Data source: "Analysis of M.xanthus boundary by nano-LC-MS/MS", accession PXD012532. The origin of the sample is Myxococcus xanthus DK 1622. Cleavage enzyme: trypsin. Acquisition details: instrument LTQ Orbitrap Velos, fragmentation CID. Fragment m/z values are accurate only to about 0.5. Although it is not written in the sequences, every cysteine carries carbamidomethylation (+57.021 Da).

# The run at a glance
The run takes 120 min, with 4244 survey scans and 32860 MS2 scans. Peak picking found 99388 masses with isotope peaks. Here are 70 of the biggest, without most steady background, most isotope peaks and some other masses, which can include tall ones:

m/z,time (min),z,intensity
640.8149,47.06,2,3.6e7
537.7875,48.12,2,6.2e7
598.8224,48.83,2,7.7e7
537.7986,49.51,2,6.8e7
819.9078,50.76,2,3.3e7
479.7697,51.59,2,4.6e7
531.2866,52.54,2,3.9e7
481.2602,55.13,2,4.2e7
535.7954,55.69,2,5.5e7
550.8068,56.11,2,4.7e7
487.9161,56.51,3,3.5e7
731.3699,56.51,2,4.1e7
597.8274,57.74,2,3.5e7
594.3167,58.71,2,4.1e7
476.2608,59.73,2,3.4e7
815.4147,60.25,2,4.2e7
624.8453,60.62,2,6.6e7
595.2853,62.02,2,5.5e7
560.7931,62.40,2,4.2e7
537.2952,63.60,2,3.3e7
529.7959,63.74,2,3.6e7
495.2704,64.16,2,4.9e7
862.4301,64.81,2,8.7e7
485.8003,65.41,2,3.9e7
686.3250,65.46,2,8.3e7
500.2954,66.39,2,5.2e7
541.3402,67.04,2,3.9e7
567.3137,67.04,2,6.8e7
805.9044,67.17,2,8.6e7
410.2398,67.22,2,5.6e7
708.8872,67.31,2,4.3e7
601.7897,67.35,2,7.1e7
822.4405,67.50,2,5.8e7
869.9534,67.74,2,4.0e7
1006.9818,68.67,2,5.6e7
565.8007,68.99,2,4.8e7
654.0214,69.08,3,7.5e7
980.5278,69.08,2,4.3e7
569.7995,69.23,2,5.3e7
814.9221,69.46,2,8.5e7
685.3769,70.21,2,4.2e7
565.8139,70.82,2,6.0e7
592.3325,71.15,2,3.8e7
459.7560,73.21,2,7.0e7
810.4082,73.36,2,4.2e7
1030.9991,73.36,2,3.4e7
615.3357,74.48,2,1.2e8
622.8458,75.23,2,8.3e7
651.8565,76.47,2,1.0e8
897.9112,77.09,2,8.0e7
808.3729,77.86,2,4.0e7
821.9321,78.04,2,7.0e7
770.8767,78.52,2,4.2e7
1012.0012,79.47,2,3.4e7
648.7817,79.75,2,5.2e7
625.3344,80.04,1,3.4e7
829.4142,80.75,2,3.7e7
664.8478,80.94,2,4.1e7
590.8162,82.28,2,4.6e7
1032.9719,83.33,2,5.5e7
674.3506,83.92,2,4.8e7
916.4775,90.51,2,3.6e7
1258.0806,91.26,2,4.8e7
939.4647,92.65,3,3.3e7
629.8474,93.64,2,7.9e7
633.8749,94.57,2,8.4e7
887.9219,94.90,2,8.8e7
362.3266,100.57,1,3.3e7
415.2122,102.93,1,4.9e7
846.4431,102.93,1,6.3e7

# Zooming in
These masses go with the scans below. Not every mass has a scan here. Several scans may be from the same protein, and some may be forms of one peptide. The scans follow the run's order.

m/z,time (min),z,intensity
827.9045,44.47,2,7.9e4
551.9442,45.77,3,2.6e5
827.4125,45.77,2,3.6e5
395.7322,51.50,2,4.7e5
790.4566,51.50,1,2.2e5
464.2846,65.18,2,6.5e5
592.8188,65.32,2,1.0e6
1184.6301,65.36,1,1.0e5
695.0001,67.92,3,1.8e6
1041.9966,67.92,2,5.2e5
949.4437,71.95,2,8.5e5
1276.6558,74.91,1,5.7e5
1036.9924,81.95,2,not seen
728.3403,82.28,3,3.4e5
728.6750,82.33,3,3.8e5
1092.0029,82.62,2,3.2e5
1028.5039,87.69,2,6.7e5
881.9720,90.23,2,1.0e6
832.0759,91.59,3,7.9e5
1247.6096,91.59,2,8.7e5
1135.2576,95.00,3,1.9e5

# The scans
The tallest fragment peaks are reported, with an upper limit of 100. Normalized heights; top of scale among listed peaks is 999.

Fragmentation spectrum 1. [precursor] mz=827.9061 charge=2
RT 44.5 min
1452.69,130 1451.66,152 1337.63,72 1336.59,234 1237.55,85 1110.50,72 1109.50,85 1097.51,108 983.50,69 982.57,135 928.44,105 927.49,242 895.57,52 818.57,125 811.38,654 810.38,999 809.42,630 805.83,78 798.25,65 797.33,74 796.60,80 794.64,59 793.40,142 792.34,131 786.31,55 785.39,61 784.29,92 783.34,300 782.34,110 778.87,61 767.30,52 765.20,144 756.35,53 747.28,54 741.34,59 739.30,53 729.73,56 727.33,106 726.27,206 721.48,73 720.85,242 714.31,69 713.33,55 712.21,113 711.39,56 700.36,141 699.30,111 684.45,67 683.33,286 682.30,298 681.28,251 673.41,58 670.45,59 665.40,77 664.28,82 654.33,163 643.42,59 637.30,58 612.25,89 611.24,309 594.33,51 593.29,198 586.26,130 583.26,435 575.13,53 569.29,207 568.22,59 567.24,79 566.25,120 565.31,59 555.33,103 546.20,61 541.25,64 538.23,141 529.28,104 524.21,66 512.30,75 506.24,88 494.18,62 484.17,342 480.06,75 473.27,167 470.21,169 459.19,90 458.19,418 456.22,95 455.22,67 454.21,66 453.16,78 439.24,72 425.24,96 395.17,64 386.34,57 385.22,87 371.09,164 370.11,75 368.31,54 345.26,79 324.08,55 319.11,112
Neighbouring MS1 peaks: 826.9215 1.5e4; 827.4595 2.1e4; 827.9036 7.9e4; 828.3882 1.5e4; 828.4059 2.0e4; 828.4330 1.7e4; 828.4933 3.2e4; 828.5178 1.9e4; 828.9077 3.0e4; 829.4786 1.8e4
Sequence: VDTNQDSLVHQVN[Deamidated]GK, confident
From: TonB dependent receptor (MXAN_4559, Q1D3P6)
Labelled peaks: 319.11 is y3 | 546.20 is y5 | 782.34 is y7 | 895.57 is y8 | 982.57 is y9 | 1097.51 is y10 | 670.45 is y12(2+) | 720.85 is y13(2+) | 673.41 is b6 | 1109.50 is b10 | 555.33 is b10(2+) | 1237.55 is b11 | 1336.59 is b12 | 1451.66 is b13 | 529.28 is y5-NH3 | 541.25 is b5-NH3 | 983.50 is y9 13C | 1110.50 is b10 13C | 1337.63 is b12 13C | 1452.69 is b13 13C

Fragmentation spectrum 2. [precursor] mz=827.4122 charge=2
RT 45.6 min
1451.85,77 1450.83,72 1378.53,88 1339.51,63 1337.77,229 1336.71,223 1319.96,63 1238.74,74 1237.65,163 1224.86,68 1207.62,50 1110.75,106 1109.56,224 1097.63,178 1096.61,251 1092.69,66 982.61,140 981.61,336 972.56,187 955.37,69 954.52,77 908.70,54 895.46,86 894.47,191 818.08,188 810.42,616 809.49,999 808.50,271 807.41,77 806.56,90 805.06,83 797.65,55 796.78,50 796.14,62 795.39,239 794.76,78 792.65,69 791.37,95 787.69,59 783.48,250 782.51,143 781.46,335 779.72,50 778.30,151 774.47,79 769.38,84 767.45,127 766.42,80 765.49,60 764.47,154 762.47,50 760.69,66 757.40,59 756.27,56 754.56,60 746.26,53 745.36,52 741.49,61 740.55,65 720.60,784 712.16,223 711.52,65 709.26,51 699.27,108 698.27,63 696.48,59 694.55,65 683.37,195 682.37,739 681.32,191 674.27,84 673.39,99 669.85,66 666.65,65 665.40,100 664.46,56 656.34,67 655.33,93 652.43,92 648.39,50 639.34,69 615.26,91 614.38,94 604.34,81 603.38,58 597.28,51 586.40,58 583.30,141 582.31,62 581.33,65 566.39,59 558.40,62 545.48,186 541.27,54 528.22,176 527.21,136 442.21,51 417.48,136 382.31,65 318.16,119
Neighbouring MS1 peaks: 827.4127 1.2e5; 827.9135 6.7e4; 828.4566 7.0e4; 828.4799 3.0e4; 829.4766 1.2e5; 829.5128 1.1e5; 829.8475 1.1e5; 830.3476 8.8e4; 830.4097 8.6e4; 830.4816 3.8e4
Relative to scan 1, the neutral mass is about 0.99 Da lighter. Shared peaks include scan 1's b6, b10, b11, b12 and y13(2+).
Sequence: VDTNQDSLVHQVNGK, confident
From: TonB dependent receptor (MXAN_4559, Q1D3P6)
Labelled peaks: 318.16 is y3 | 545.48 is y5 | 682.37 is y6 | 781.46 is y7 | 894.47 is y8 | 981.61 is y9 | 1096.61 is y10 | 669.85 is y12(2+) | 720.60 is y13(2+) | 558.40 is b5 | 673.39 is b6 | 972.56 is b9 | 1109.56 is b10 | 1237.65 is b11 | 1336.71 is b12 | 1450.83 is b13 | 528.22 is y5-NH3 | 664.46 is y6-H2O | 665.40 is y6-NH3 | 764.47 is y7-NH3 | 1207.62 is y11-NH3 | 541.27 is b5-NH3 | 655.33 is b6-H2O | 954.52 is b9-H2O | 683.37 is y6 13C | 765.49 is y7-NH3 13C | 782.51 is y7 13C | 895.46 is y8 13C | 982.61 is y9 13C | 1097.63 is y10 13C | 1110.75 is b10 13C | 1238.74 is b11 13C | 1337.77 is b12 13C | 1451.85 is b13 13C

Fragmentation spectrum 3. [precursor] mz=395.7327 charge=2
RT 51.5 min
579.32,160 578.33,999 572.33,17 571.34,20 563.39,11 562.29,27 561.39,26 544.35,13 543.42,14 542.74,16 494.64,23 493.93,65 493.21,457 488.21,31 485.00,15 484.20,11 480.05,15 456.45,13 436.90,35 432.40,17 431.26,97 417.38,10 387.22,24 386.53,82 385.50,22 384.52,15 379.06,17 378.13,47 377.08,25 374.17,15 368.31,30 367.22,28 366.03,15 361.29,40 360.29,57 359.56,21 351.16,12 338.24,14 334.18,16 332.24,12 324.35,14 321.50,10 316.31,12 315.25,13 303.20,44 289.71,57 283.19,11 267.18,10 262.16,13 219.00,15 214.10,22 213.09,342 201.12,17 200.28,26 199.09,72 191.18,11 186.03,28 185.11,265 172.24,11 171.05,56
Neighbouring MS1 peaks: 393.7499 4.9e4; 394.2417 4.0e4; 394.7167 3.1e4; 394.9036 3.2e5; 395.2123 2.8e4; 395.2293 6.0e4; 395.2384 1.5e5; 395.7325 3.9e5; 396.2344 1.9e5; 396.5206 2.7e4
Sequence: LVFGAGAR, confident
From: TonB dependent receptor (MXAN_4559, Q1D3P6)
Labelled peaks: 303.20 is y3 | 431.26 is y5 | 578.33 is y6 | 289.71 is y6(2+) | 213.09 is b2 | 360.29 is b3 | 488.21 is b5 | 561.39 is y6-NH3 | 185.11 is a2 | 386.53 is p-H2O(2+) | 432.40 is y5 13C | 579.32 is y6 13C

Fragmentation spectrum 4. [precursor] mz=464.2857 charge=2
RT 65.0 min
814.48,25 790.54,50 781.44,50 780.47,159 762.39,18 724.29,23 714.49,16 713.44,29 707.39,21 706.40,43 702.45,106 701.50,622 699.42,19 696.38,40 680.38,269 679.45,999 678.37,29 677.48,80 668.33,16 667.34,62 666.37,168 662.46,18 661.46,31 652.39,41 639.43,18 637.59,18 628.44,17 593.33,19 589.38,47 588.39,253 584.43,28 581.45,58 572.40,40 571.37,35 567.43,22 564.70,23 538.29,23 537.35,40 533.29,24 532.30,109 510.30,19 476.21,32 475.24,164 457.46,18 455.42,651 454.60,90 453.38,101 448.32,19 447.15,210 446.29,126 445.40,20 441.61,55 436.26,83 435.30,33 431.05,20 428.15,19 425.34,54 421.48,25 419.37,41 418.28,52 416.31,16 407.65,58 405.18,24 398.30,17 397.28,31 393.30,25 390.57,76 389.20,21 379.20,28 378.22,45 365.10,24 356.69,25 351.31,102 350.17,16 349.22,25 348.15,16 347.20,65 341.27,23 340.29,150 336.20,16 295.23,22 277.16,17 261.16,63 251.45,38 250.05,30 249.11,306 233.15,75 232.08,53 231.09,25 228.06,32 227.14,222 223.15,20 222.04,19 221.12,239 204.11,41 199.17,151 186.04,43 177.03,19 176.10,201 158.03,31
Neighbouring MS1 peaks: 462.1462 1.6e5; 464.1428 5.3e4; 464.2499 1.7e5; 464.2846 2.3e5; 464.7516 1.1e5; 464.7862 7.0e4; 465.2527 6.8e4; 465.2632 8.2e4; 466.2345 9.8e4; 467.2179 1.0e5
Sequence: LLLLQDGR, confident
From: TonB dependent receptor (MXAN_4559, Q1D3P6)
Labelled peaks: 232.08 is y2 | 347.20 is y3 | 475.24 is y4 | 588.39 is y5 | 701.50 is y6 | 351.31 is y6(2+) | 814.48 is y7 | 227.14 is b2 | 340.29 is b3 | 453.38 is b4 | 581.45 is b5 | 696.38 is b6 | 435.30 is b4-H2O | 679.45 is b6-NH3 | 199.17 is a2 | 455.42 is p-H2O(2+) | 476.21 is y4 13C | 589.38 is y5 13C | 680.38 is b6-NH3 13C | 702.45 is y6 13C

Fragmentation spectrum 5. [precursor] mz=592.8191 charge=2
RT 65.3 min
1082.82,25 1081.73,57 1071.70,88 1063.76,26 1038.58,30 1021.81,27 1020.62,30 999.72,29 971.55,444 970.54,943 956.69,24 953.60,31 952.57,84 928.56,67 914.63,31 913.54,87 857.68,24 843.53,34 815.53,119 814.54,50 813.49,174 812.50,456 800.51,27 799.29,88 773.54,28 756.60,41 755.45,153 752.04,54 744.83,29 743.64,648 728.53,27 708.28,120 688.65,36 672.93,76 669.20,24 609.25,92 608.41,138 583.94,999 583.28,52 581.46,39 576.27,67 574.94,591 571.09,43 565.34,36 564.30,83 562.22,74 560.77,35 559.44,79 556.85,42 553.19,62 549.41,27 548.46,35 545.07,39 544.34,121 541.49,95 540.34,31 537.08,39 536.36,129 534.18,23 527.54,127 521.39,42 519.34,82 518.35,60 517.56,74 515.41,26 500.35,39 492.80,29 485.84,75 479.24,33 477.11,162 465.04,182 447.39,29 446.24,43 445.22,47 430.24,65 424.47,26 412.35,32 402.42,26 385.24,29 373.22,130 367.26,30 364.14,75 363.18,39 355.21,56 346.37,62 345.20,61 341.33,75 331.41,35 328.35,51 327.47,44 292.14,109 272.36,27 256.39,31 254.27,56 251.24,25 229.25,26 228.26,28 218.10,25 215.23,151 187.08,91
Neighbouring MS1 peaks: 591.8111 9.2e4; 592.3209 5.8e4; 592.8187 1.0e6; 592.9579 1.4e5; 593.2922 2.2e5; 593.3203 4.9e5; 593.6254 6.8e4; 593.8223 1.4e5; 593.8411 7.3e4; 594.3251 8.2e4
Sequence: LTGTGFYNLAK, confident
From: TonB dependent receptor (MXAN_4559, Q1D3P6)
Labelled peaks: 331.41 is y3 | 608.41 is y5 | 755.45 is y6 | 812.50 is y7 | 913.54 is y8 | 970.54 is y9 | 1071.70 is y10 | 536.36 is y10(2+) | 215.23 is b2 | 272.36 is b3 | 373.22 is b4 | 430.24 is b5 | 1038.58 is b10 | 952.57 is y9-H2O | 527.54 is y10-H2O(2+) | 254.27 is b3-H2O | 355.21 is b4-H2O | 412.35 is b5-H2O | 559.44 is b6-H2O | 1020.62 is b10-H2O | 187.08 is a2 | 583.94 is p-H2O(2+) | 756.60 is y6 13C | 813.49 is y7 13C | 914.63 is y8 13C | 971.55 is y9 13C

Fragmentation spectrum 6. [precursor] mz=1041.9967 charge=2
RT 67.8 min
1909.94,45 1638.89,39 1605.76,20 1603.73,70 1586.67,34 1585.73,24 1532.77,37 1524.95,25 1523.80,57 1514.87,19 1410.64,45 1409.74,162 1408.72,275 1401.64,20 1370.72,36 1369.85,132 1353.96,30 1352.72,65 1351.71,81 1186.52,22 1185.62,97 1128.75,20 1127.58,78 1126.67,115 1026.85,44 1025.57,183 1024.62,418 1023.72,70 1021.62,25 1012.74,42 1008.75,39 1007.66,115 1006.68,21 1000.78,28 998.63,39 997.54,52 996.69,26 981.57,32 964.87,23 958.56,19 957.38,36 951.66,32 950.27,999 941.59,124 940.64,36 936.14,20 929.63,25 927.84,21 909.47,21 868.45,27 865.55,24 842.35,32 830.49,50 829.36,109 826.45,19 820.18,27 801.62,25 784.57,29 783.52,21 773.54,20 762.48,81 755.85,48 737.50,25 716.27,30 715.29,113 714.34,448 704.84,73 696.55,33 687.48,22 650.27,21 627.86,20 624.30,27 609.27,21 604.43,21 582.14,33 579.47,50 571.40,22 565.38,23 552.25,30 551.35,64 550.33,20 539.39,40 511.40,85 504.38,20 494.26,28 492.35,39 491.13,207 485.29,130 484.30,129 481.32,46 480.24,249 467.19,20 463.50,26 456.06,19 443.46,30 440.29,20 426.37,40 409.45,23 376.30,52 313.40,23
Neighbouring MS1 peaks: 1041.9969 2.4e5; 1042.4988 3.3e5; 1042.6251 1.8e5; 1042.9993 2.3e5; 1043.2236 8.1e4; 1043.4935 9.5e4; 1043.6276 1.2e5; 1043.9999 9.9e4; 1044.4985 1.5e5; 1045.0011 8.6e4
Sequence: ALPYDDGPQSPLDYAPAHR, confident
From: TonB dependent receptor (MXAN_4559, Q1D3P6)
Labelled peaks: 480.24 is y4 | 551.35 is y5 | 714.34 is y6 | 1126.67 is y10 | 1351.71 is y12 | 1408.72 is y13 | 704.84 is y13(2+) | 1523.80 is y14 | 762.48 is y14(2+) | 1638.89 is y15 | 950.27 is y17(2+) | 1006.68 is y18(2+) | 957.38 is b9 | 1532.77 is b14 | 1603.73 is b15 | 1021.62 is y9-H2O | 511.40 is y9-H2O(2+) | 1585.73 is b15-H2O | 1586.67 is b15-NH3 | 829.36 is y7 or b8 | 481.32 is y4 13C | 552.25 is y5 13C | 715.29 is y6 13C | 958.56 is b9 13C | 1127.58 is y10 13C | 1409.74 is y13 13C | 1524.95 is y14 13C

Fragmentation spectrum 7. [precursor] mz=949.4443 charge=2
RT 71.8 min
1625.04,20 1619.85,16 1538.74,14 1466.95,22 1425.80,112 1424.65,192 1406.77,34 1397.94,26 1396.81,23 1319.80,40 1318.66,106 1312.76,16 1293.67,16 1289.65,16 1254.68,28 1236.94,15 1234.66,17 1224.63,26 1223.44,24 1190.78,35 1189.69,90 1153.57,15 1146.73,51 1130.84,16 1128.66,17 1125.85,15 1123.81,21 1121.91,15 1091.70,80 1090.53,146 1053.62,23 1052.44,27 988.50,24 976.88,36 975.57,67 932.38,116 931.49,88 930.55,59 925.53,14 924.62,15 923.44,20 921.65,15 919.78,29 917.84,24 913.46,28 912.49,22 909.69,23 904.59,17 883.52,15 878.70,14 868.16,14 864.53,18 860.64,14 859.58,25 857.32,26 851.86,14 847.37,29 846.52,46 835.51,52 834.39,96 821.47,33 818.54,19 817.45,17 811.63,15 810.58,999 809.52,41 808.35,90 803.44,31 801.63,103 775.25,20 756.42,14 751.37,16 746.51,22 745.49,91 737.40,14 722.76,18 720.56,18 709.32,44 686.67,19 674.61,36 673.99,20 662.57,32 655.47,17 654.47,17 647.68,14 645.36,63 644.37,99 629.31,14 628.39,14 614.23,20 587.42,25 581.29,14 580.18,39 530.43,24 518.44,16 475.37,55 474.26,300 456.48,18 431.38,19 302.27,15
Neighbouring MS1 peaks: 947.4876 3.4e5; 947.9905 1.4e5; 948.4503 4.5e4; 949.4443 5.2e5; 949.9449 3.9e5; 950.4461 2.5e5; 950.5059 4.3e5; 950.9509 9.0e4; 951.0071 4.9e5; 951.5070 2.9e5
Sequence: YDPGFEVDETTGLPTTR, confident
From: TonB dependent receptor (MXAN_4559, Q1D3P6)
Labelled peaks: 474.26 is y4 | 587.42 is y5 | 644.37 is y6 | 745.49 is y7 | 846.52 is y8 | 975.57 is y9 | 1090.53 is y10 | 1189.69 is y11 | 1318.66 is y12 | 810.58 is y15(2+) | 580.18 is b5 | 709.32 is b6 | 808.35 is b7 | 923.44 is b8 | 1052.44 is b9 | 1254.68 is b11 | 1424.65 is b13 | 801.63 is y15-H2O(2+) | 1406.77 is b13-H2O | 475.37 is y4 13C | 581.29 is b5 13C | 746.51 is y7 13C | 809.52 is b7 13C | 847.37 is y8 13C | 924.62 is b8 13C | 1053.62 is b9 13C | 1091.70 is y10 13C | 1190.78 is y11 13C | 1319.80 is y12 13C | 1425.80 is b13 13C

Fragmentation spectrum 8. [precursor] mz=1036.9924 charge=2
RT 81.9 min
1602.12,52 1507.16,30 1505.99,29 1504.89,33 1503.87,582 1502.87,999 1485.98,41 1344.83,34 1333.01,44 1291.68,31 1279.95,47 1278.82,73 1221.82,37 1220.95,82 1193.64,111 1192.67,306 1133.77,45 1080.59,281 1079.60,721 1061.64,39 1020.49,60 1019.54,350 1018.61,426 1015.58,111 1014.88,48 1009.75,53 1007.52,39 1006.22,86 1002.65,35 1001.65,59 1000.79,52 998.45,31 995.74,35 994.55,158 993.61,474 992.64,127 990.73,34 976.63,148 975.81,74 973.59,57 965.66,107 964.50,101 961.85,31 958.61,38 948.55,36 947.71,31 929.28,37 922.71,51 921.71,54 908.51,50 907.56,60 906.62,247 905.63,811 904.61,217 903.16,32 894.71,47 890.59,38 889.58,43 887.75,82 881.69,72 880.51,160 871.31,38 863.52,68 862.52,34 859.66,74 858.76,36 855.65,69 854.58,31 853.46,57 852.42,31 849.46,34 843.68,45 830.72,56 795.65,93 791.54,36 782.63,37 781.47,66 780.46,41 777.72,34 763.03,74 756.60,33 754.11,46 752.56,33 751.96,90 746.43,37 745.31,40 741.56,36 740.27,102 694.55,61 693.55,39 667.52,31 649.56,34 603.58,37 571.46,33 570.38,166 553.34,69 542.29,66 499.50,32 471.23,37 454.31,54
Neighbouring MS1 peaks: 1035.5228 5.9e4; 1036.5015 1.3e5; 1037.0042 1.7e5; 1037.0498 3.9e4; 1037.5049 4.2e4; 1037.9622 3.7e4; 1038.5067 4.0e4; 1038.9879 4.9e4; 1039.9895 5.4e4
Sequence: ADAVNVPNVLPELSM[Oxidation]DDTR as its M+1 isotope, fairly confident
From: TonB dependent receptor (MXAN_4559, Q1D3P6)
Labelled peaks: 740.27 is y6 | 853.46 is y7 | 1079.60 is y9 | 1192.67 is y10 | 1291.68 is y11 | 1502.87 is y13 | 751.96 is y13(2+) | 471.23 is b5 | 570.38 is b6 | 667.52 is b7 | 781.47 is b8 | 880.51 is b9 | 993.61 is b10 | 964.50 is y8-H2O | 454.31 is b5-NH3 | 553.34 is b6-NH3 | 862.52 is b9-H2O | 863.52 is b9-NH3 | 976.63 is b10-NH3 | 542.29 is a6 | 965.66 is a10 | 571.46 is b6 13C | 782.63 is b8 13C | 854.58 is y7 13C | 881.69 is b9 13C | 994.55 is b10 13C | 1080.59 is y9 13C | 1193.64 is y10 13C | 1503.87 is y13 13C

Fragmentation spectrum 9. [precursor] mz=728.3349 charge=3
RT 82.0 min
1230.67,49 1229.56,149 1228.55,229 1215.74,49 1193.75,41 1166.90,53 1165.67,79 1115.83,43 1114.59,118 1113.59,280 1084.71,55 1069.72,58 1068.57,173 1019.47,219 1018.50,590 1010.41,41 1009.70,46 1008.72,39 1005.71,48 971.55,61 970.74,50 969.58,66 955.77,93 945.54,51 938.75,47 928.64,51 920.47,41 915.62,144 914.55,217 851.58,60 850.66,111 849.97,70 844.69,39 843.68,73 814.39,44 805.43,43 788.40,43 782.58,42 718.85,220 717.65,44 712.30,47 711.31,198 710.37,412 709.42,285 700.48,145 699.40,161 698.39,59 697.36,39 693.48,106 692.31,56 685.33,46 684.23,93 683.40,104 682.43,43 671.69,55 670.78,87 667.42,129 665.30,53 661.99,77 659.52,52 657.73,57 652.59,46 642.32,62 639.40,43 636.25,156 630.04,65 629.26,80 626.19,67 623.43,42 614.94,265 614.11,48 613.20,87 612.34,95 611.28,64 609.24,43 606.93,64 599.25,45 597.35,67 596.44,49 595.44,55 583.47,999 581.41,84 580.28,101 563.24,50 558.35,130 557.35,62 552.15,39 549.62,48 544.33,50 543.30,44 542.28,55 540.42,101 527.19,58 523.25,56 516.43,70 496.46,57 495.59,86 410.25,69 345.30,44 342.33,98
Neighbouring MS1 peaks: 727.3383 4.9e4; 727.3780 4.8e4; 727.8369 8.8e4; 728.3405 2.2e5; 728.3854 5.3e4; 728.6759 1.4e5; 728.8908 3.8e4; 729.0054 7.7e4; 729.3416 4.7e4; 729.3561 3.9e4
Sequence: YEESHGFPAPPQSFFSEVK, fairly confident
From: TonB dependent receptor (MXAN_4559, Q1D3P6)
Labelled peaks: 971.55 is y8 | 1068.57 is y9 | 1165.67 is y10 | 583.47 is y10(2+) | 667.42 is y12(2+) | 1018.50 is b9 | 558.35 is b10(2+) | 670.78 is b12(2+) | 1019.47 is b9 13C | 1069.72 is y9 13C

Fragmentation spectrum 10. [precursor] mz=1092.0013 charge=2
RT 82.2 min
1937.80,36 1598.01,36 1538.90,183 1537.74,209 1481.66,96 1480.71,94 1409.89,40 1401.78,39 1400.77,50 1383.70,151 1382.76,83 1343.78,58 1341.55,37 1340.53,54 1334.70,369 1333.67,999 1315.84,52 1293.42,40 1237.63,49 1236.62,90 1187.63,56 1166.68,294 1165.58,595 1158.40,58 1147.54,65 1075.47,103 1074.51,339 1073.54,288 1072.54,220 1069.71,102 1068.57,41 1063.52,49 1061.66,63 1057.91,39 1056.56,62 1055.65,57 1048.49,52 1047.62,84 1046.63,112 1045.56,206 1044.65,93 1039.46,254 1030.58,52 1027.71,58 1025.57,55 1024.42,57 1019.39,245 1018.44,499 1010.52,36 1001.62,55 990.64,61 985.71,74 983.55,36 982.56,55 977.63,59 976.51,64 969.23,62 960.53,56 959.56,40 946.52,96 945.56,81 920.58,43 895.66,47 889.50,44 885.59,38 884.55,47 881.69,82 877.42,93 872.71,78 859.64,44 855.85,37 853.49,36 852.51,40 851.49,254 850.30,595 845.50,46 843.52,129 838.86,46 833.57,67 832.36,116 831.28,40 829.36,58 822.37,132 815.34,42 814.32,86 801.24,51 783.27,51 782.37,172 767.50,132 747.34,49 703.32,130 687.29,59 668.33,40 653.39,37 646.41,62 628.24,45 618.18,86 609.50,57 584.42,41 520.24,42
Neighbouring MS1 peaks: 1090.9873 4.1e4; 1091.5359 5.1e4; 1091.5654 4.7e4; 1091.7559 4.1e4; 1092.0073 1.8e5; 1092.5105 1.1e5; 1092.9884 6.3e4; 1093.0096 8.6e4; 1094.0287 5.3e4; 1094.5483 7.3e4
The same neutral mass as scan 9, in a different charge state and at about the same time. Recurring here: scan 9's b9, y9 and y10.
Sequence: YEESHGFPAPPQSFFSEVK, confident
From: TonB dependent receptor (MXAN_4559, Q1D3P6)
Labelled peaks: 843.52 is y7 | 1068.57 is y9 | 1165.58 is y10 | 1236.62 is y11 | 1333.67 is y12 | 1480.71 is y13 | 1537.74 is y14 | 881.69 is y16(2+) | 703.32 is b6 | 850.30 is b7 | 1018.44 is b9 | 1340.53 is b12 | 1937.80 is b17 | 1147.54 is y10-H2O | 628.24 is b5-H2O | 832.36 is b7-H2O | 618.18 is a5 | 822.37 is a7 | 851.49 is b7 13C | 1019.39 is b9 13C | 1166.68 is y10 13C | 1237.63 is y11 13C | 1334.70 is y12 13C | 1341.55 is b12 13C | 1481.66 is y13 13C | 1538.90 is y14 13C

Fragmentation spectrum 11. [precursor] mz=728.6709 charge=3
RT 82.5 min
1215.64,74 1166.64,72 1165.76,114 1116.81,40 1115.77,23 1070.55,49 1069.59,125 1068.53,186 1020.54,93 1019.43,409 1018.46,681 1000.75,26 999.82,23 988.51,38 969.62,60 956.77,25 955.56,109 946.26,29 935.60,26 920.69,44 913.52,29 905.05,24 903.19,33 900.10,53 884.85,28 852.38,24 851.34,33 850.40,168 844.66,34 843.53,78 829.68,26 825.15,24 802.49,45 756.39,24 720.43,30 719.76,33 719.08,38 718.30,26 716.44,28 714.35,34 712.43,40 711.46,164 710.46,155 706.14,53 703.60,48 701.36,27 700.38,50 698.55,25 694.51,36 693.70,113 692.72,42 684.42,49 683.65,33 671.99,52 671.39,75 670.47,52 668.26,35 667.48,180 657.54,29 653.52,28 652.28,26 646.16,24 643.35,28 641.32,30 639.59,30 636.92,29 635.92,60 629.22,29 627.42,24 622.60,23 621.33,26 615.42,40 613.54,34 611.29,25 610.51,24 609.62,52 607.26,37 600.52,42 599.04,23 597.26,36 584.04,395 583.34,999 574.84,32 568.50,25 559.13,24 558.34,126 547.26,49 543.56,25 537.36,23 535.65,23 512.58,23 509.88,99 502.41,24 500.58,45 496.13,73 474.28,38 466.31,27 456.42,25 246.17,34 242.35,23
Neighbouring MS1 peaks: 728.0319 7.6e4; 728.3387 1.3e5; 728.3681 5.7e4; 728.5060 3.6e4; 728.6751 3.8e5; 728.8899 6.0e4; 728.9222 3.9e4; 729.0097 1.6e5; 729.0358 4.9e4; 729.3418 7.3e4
Sequence: YEESHGFPAPPQSFFSEVK as its M+1 isotope, leaning or YEESHGFPAPPQ[Deamidated]SFFSEVK, doubtful
A deamidated peptide is hard to tell from a heavier isotope of the unmodified one.
From: TonB dependent receptor (MXAN_4559, Q1D3P6)
Labelled peaks (first sequence): 246.17 is y2 | 756.39 is y6 | 843.53 is y7 | 1068.53 is y9 | 1165.76 is y10 | 583.34 is y10(2+) | 667.48 is y12(2+) | 850.40 is b7 | 1018.46 is b9 | 509.88 is b9(2+) | 558.34 is b10(2+) | 844.66 is y7 13C | 851.34 is b7 13C | 1019.43 is b9 13C | 1069.59 is y9 13C | 1166.64 is y10 13C

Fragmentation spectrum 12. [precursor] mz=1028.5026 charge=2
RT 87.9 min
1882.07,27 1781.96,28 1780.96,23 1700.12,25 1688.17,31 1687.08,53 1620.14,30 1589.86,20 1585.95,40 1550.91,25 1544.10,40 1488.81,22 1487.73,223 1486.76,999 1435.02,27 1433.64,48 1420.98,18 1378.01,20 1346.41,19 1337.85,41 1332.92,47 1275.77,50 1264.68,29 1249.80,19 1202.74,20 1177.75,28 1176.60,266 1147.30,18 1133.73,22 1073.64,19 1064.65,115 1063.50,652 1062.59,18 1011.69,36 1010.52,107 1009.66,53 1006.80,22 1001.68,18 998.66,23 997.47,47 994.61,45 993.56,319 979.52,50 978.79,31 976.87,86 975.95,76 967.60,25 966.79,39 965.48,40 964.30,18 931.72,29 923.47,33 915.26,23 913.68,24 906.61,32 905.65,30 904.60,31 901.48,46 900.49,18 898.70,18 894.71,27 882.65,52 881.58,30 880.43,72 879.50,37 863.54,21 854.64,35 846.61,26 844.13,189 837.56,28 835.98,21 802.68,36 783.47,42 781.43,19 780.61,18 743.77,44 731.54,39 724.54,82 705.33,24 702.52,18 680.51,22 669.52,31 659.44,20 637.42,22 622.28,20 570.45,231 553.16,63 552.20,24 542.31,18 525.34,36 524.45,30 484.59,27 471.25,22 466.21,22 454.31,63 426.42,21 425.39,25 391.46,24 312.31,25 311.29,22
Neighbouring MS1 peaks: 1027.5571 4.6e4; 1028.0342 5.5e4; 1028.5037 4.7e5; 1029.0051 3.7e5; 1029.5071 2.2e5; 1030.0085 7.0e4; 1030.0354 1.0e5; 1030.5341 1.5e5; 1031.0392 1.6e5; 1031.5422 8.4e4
Sequence: ADAVNVPNVLPELSMDDTR, confident
From: TonB dependent receptor (MXAN_4559, Q1D3P6)
Labelled peaks: 637.42 is y5 | 724.54 is y6 | 837.56 is y7 | 1063.50 is y9 | 1176.60 is y10 | 1275.77 is y11 | 1486.76 is y13 | 1585.95 is y14 | 471.25 is b5 | 570.45 is b6 | 781.43 is b8 | 880.43 is b9 | 993.56 is b10 | 1332.92 is b13 | 1550.91 is b15 | 1882.07 is b18 | 454.31 is b5-NH3 | 552.20 is b6-H2O | 553.16 is b6-NH3 | 863.54 is b9-NH3 | 1073.64 is b11-NH3 | 1202.74 is b12-NH3 | 881.58 is b9 13C | 994.61 is b10 13C | 1064.65 is y9 13C | 1177.75 is y10 13C | 1487.73 is y13 13C

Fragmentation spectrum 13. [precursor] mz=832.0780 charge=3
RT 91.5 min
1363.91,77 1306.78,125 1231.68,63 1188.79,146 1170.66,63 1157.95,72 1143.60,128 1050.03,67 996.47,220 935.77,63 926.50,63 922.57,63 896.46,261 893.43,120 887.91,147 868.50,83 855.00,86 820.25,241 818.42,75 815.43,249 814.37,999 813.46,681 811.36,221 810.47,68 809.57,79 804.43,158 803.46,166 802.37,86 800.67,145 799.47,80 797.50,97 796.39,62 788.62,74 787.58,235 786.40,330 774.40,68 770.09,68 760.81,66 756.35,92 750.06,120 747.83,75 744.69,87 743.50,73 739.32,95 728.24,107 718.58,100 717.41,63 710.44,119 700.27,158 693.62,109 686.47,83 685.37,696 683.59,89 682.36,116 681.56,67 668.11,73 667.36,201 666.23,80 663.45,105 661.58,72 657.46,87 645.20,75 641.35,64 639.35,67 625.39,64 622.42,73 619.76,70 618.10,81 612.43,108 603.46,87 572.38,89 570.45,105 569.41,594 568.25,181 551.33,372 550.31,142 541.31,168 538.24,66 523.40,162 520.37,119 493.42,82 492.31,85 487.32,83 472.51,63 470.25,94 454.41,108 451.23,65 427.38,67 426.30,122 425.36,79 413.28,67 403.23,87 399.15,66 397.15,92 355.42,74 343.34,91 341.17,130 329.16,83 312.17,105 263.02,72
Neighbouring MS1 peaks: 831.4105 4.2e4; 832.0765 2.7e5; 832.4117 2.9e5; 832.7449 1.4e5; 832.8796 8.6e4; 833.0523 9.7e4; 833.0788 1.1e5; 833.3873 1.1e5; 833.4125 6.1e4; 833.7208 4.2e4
Sequence: PLTDPWTGQFYGDETTPLTNLK, confident
From: TonB dependent receptor (MXAN_4559, Q1D3P6)
Labelled peaks: 685.37 is y6 | 343.34 is y6(2+) | 786.40 is y7 | 1188.79 is y11 | 750.06 is y13(2+) | 814.37 is y14(2+) | 893.43 is y16(2+) | 312.17 is b3 | 710.44 is b6 | 811.36 is b7 | 868.50 is b8 | 996.47 is b9 | 1143.60 is b10 | 1306.78 is b11 | 855.00 is b15(2+) | 896.46 is b16-H2O(2+) | 667.36 is y6-H2O or y12-H2O(2+) | 682.36 is b12(2+) or a6 | 686.47 is y6 13C

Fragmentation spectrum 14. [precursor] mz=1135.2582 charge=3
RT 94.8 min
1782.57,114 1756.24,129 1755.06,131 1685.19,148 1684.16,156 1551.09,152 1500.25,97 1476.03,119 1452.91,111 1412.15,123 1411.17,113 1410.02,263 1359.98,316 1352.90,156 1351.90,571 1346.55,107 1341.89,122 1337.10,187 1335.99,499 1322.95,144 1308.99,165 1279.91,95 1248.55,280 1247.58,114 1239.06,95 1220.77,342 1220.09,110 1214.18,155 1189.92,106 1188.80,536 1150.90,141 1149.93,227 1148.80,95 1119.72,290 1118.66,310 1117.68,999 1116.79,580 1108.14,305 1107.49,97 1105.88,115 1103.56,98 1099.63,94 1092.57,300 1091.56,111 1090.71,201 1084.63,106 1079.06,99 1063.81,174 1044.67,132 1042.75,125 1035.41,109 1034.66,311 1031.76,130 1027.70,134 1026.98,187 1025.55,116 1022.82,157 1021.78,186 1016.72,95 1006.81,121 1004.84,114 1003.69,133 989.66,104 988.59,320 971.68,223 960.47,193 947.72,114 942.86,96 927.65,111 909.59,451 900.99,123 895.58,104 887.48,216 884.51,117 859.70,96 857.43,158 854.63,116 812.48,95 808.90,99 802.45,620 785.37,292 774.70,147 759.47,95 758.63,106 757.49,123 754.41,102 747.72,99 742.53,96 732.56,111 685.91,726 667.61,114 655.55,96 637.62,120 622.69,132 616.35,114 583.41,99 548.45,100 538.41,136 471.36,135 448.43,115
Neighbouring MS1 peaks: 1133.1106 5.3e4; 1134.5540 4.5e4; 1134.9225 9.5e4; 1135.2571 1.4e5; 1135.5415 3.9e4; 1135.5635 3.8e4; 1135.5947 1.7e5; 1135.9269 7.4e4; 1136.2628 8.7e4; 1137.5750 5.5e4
Sequence: LLLLQDGRPLTDPWTGQFYGDETTPLTNLK as its M+1 isotope, fairly confident
From: TonB dependent receptor (MXAN_4559, Q1D3P6)
Labelled peaks: 887.48 is y8 | 1016.72 is y9 | 1188.80 is y11 | 1351.90 is y12 | 1034.66 is y18(2+) | 1247.58 is y22(2+) | 1412.15 is y25(2+) | 1476.03 is y26(2+) | 909.59 is b8 | 1006.81 is b9 | 1220.77 is b11 | 1335.99 is b12 | 1026.98 is b18(2+) | 1108.14 is b19(2+) | 1359.98 is b24(2+) | 1189.92 is y11 13C | 1337.10 is b12 13C | 1352.90 is y12 13C

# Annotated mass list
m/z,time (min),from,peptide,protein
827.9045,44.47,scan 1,VDTNQDSLVHQVN[Deamidated]GK,TonB dependent receptor (Q1D3P6)
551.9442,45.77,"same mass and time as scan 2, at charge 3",VDTNQDSLVHQVNGK,TonB dependent receptor (Q1D3P6)
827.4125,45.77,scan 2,VDTNQDSLVHQVNGK,TonB dependent receptor (Q1D3P6)
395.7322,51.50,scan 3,LVFGAGAR,TonB dependent receptor (Q1D3P6)
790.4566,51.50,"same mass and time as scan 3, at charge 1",LVFGAGAR,TonB dependent receptor (Q1D3P6)
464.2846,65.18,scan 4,LLLLQDGR,TonB dependent receptor (Q1D3P6)
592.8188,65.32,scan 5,LTGTGFYNLAK,TonB dependent receptor (Q1D3P6)
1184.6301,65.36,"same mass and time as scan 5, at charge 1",LTGTGFYNLAK,TonB dependent receptor (Q1D3P6)
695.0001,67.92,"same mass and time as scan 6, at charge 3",ALPYDDGPQSPLDYAPAHR,TonB dependent receptor (Q1D3P6)
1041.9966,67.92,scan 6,ALPYDDGPQSPLDYAPAHR,TonB dependent receptor (Q1D3P6)
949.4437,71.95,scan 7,YDPGFEVDETTGLPTTR,TonB dependent receptor (Q1D3P6)
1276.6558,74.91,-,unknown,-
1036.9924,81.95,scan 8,ADAVNVPNVLPELSM[Oxidation]DDTR as its M+1 isotope,TonB dependent receptor (Q1D3P6)
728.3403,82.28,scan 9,YEESHGFPAPPQSFFSEVK,TonB dependent receptor (Q1D3P6)
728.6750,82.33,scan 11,YEESHGFPAPPQSFFSEVK as its M+1 isotope (uncertain),TonB dependent receptor (Q1D3P6)
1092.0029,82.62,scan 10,YEESHGFPAPPQSFFSEVK,TonB dependent receptor (Q1D3P6)
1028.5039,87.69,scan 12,ADAVNVPNVLPELSMDDTR,TonB dependent receptor (Q1D3P6)
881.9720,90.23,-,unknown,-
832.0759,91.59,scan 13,PLTDPWTGQFYGDETTPLTNLK,TonB dependent receptor (Q1D3P6)
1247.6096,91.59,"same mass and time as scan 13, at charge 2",PLTDPWTGQFYGDETTPLTNLK,TonB dependent receptor (Q1D3P6)
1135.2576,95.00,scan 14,LLLLQDGRPLTDPWTGQFYGDETTPLTNLK as its M+1 isotope,TonB dependent receptor (Q1D3P6)

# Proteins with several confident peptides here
- Scans 1, 2, 3, 4, 5, 6, 7, 8, 9, 10, 11, 12, 13 and 14: 10 peptides of TonB dependent receptor (MXAN_4559, Q1D3P6). These scans cover residues 352-381, 472-486, 605-623, 641-648, 739-749, 801-819, 845-861 and 896-914 of its 917 residues.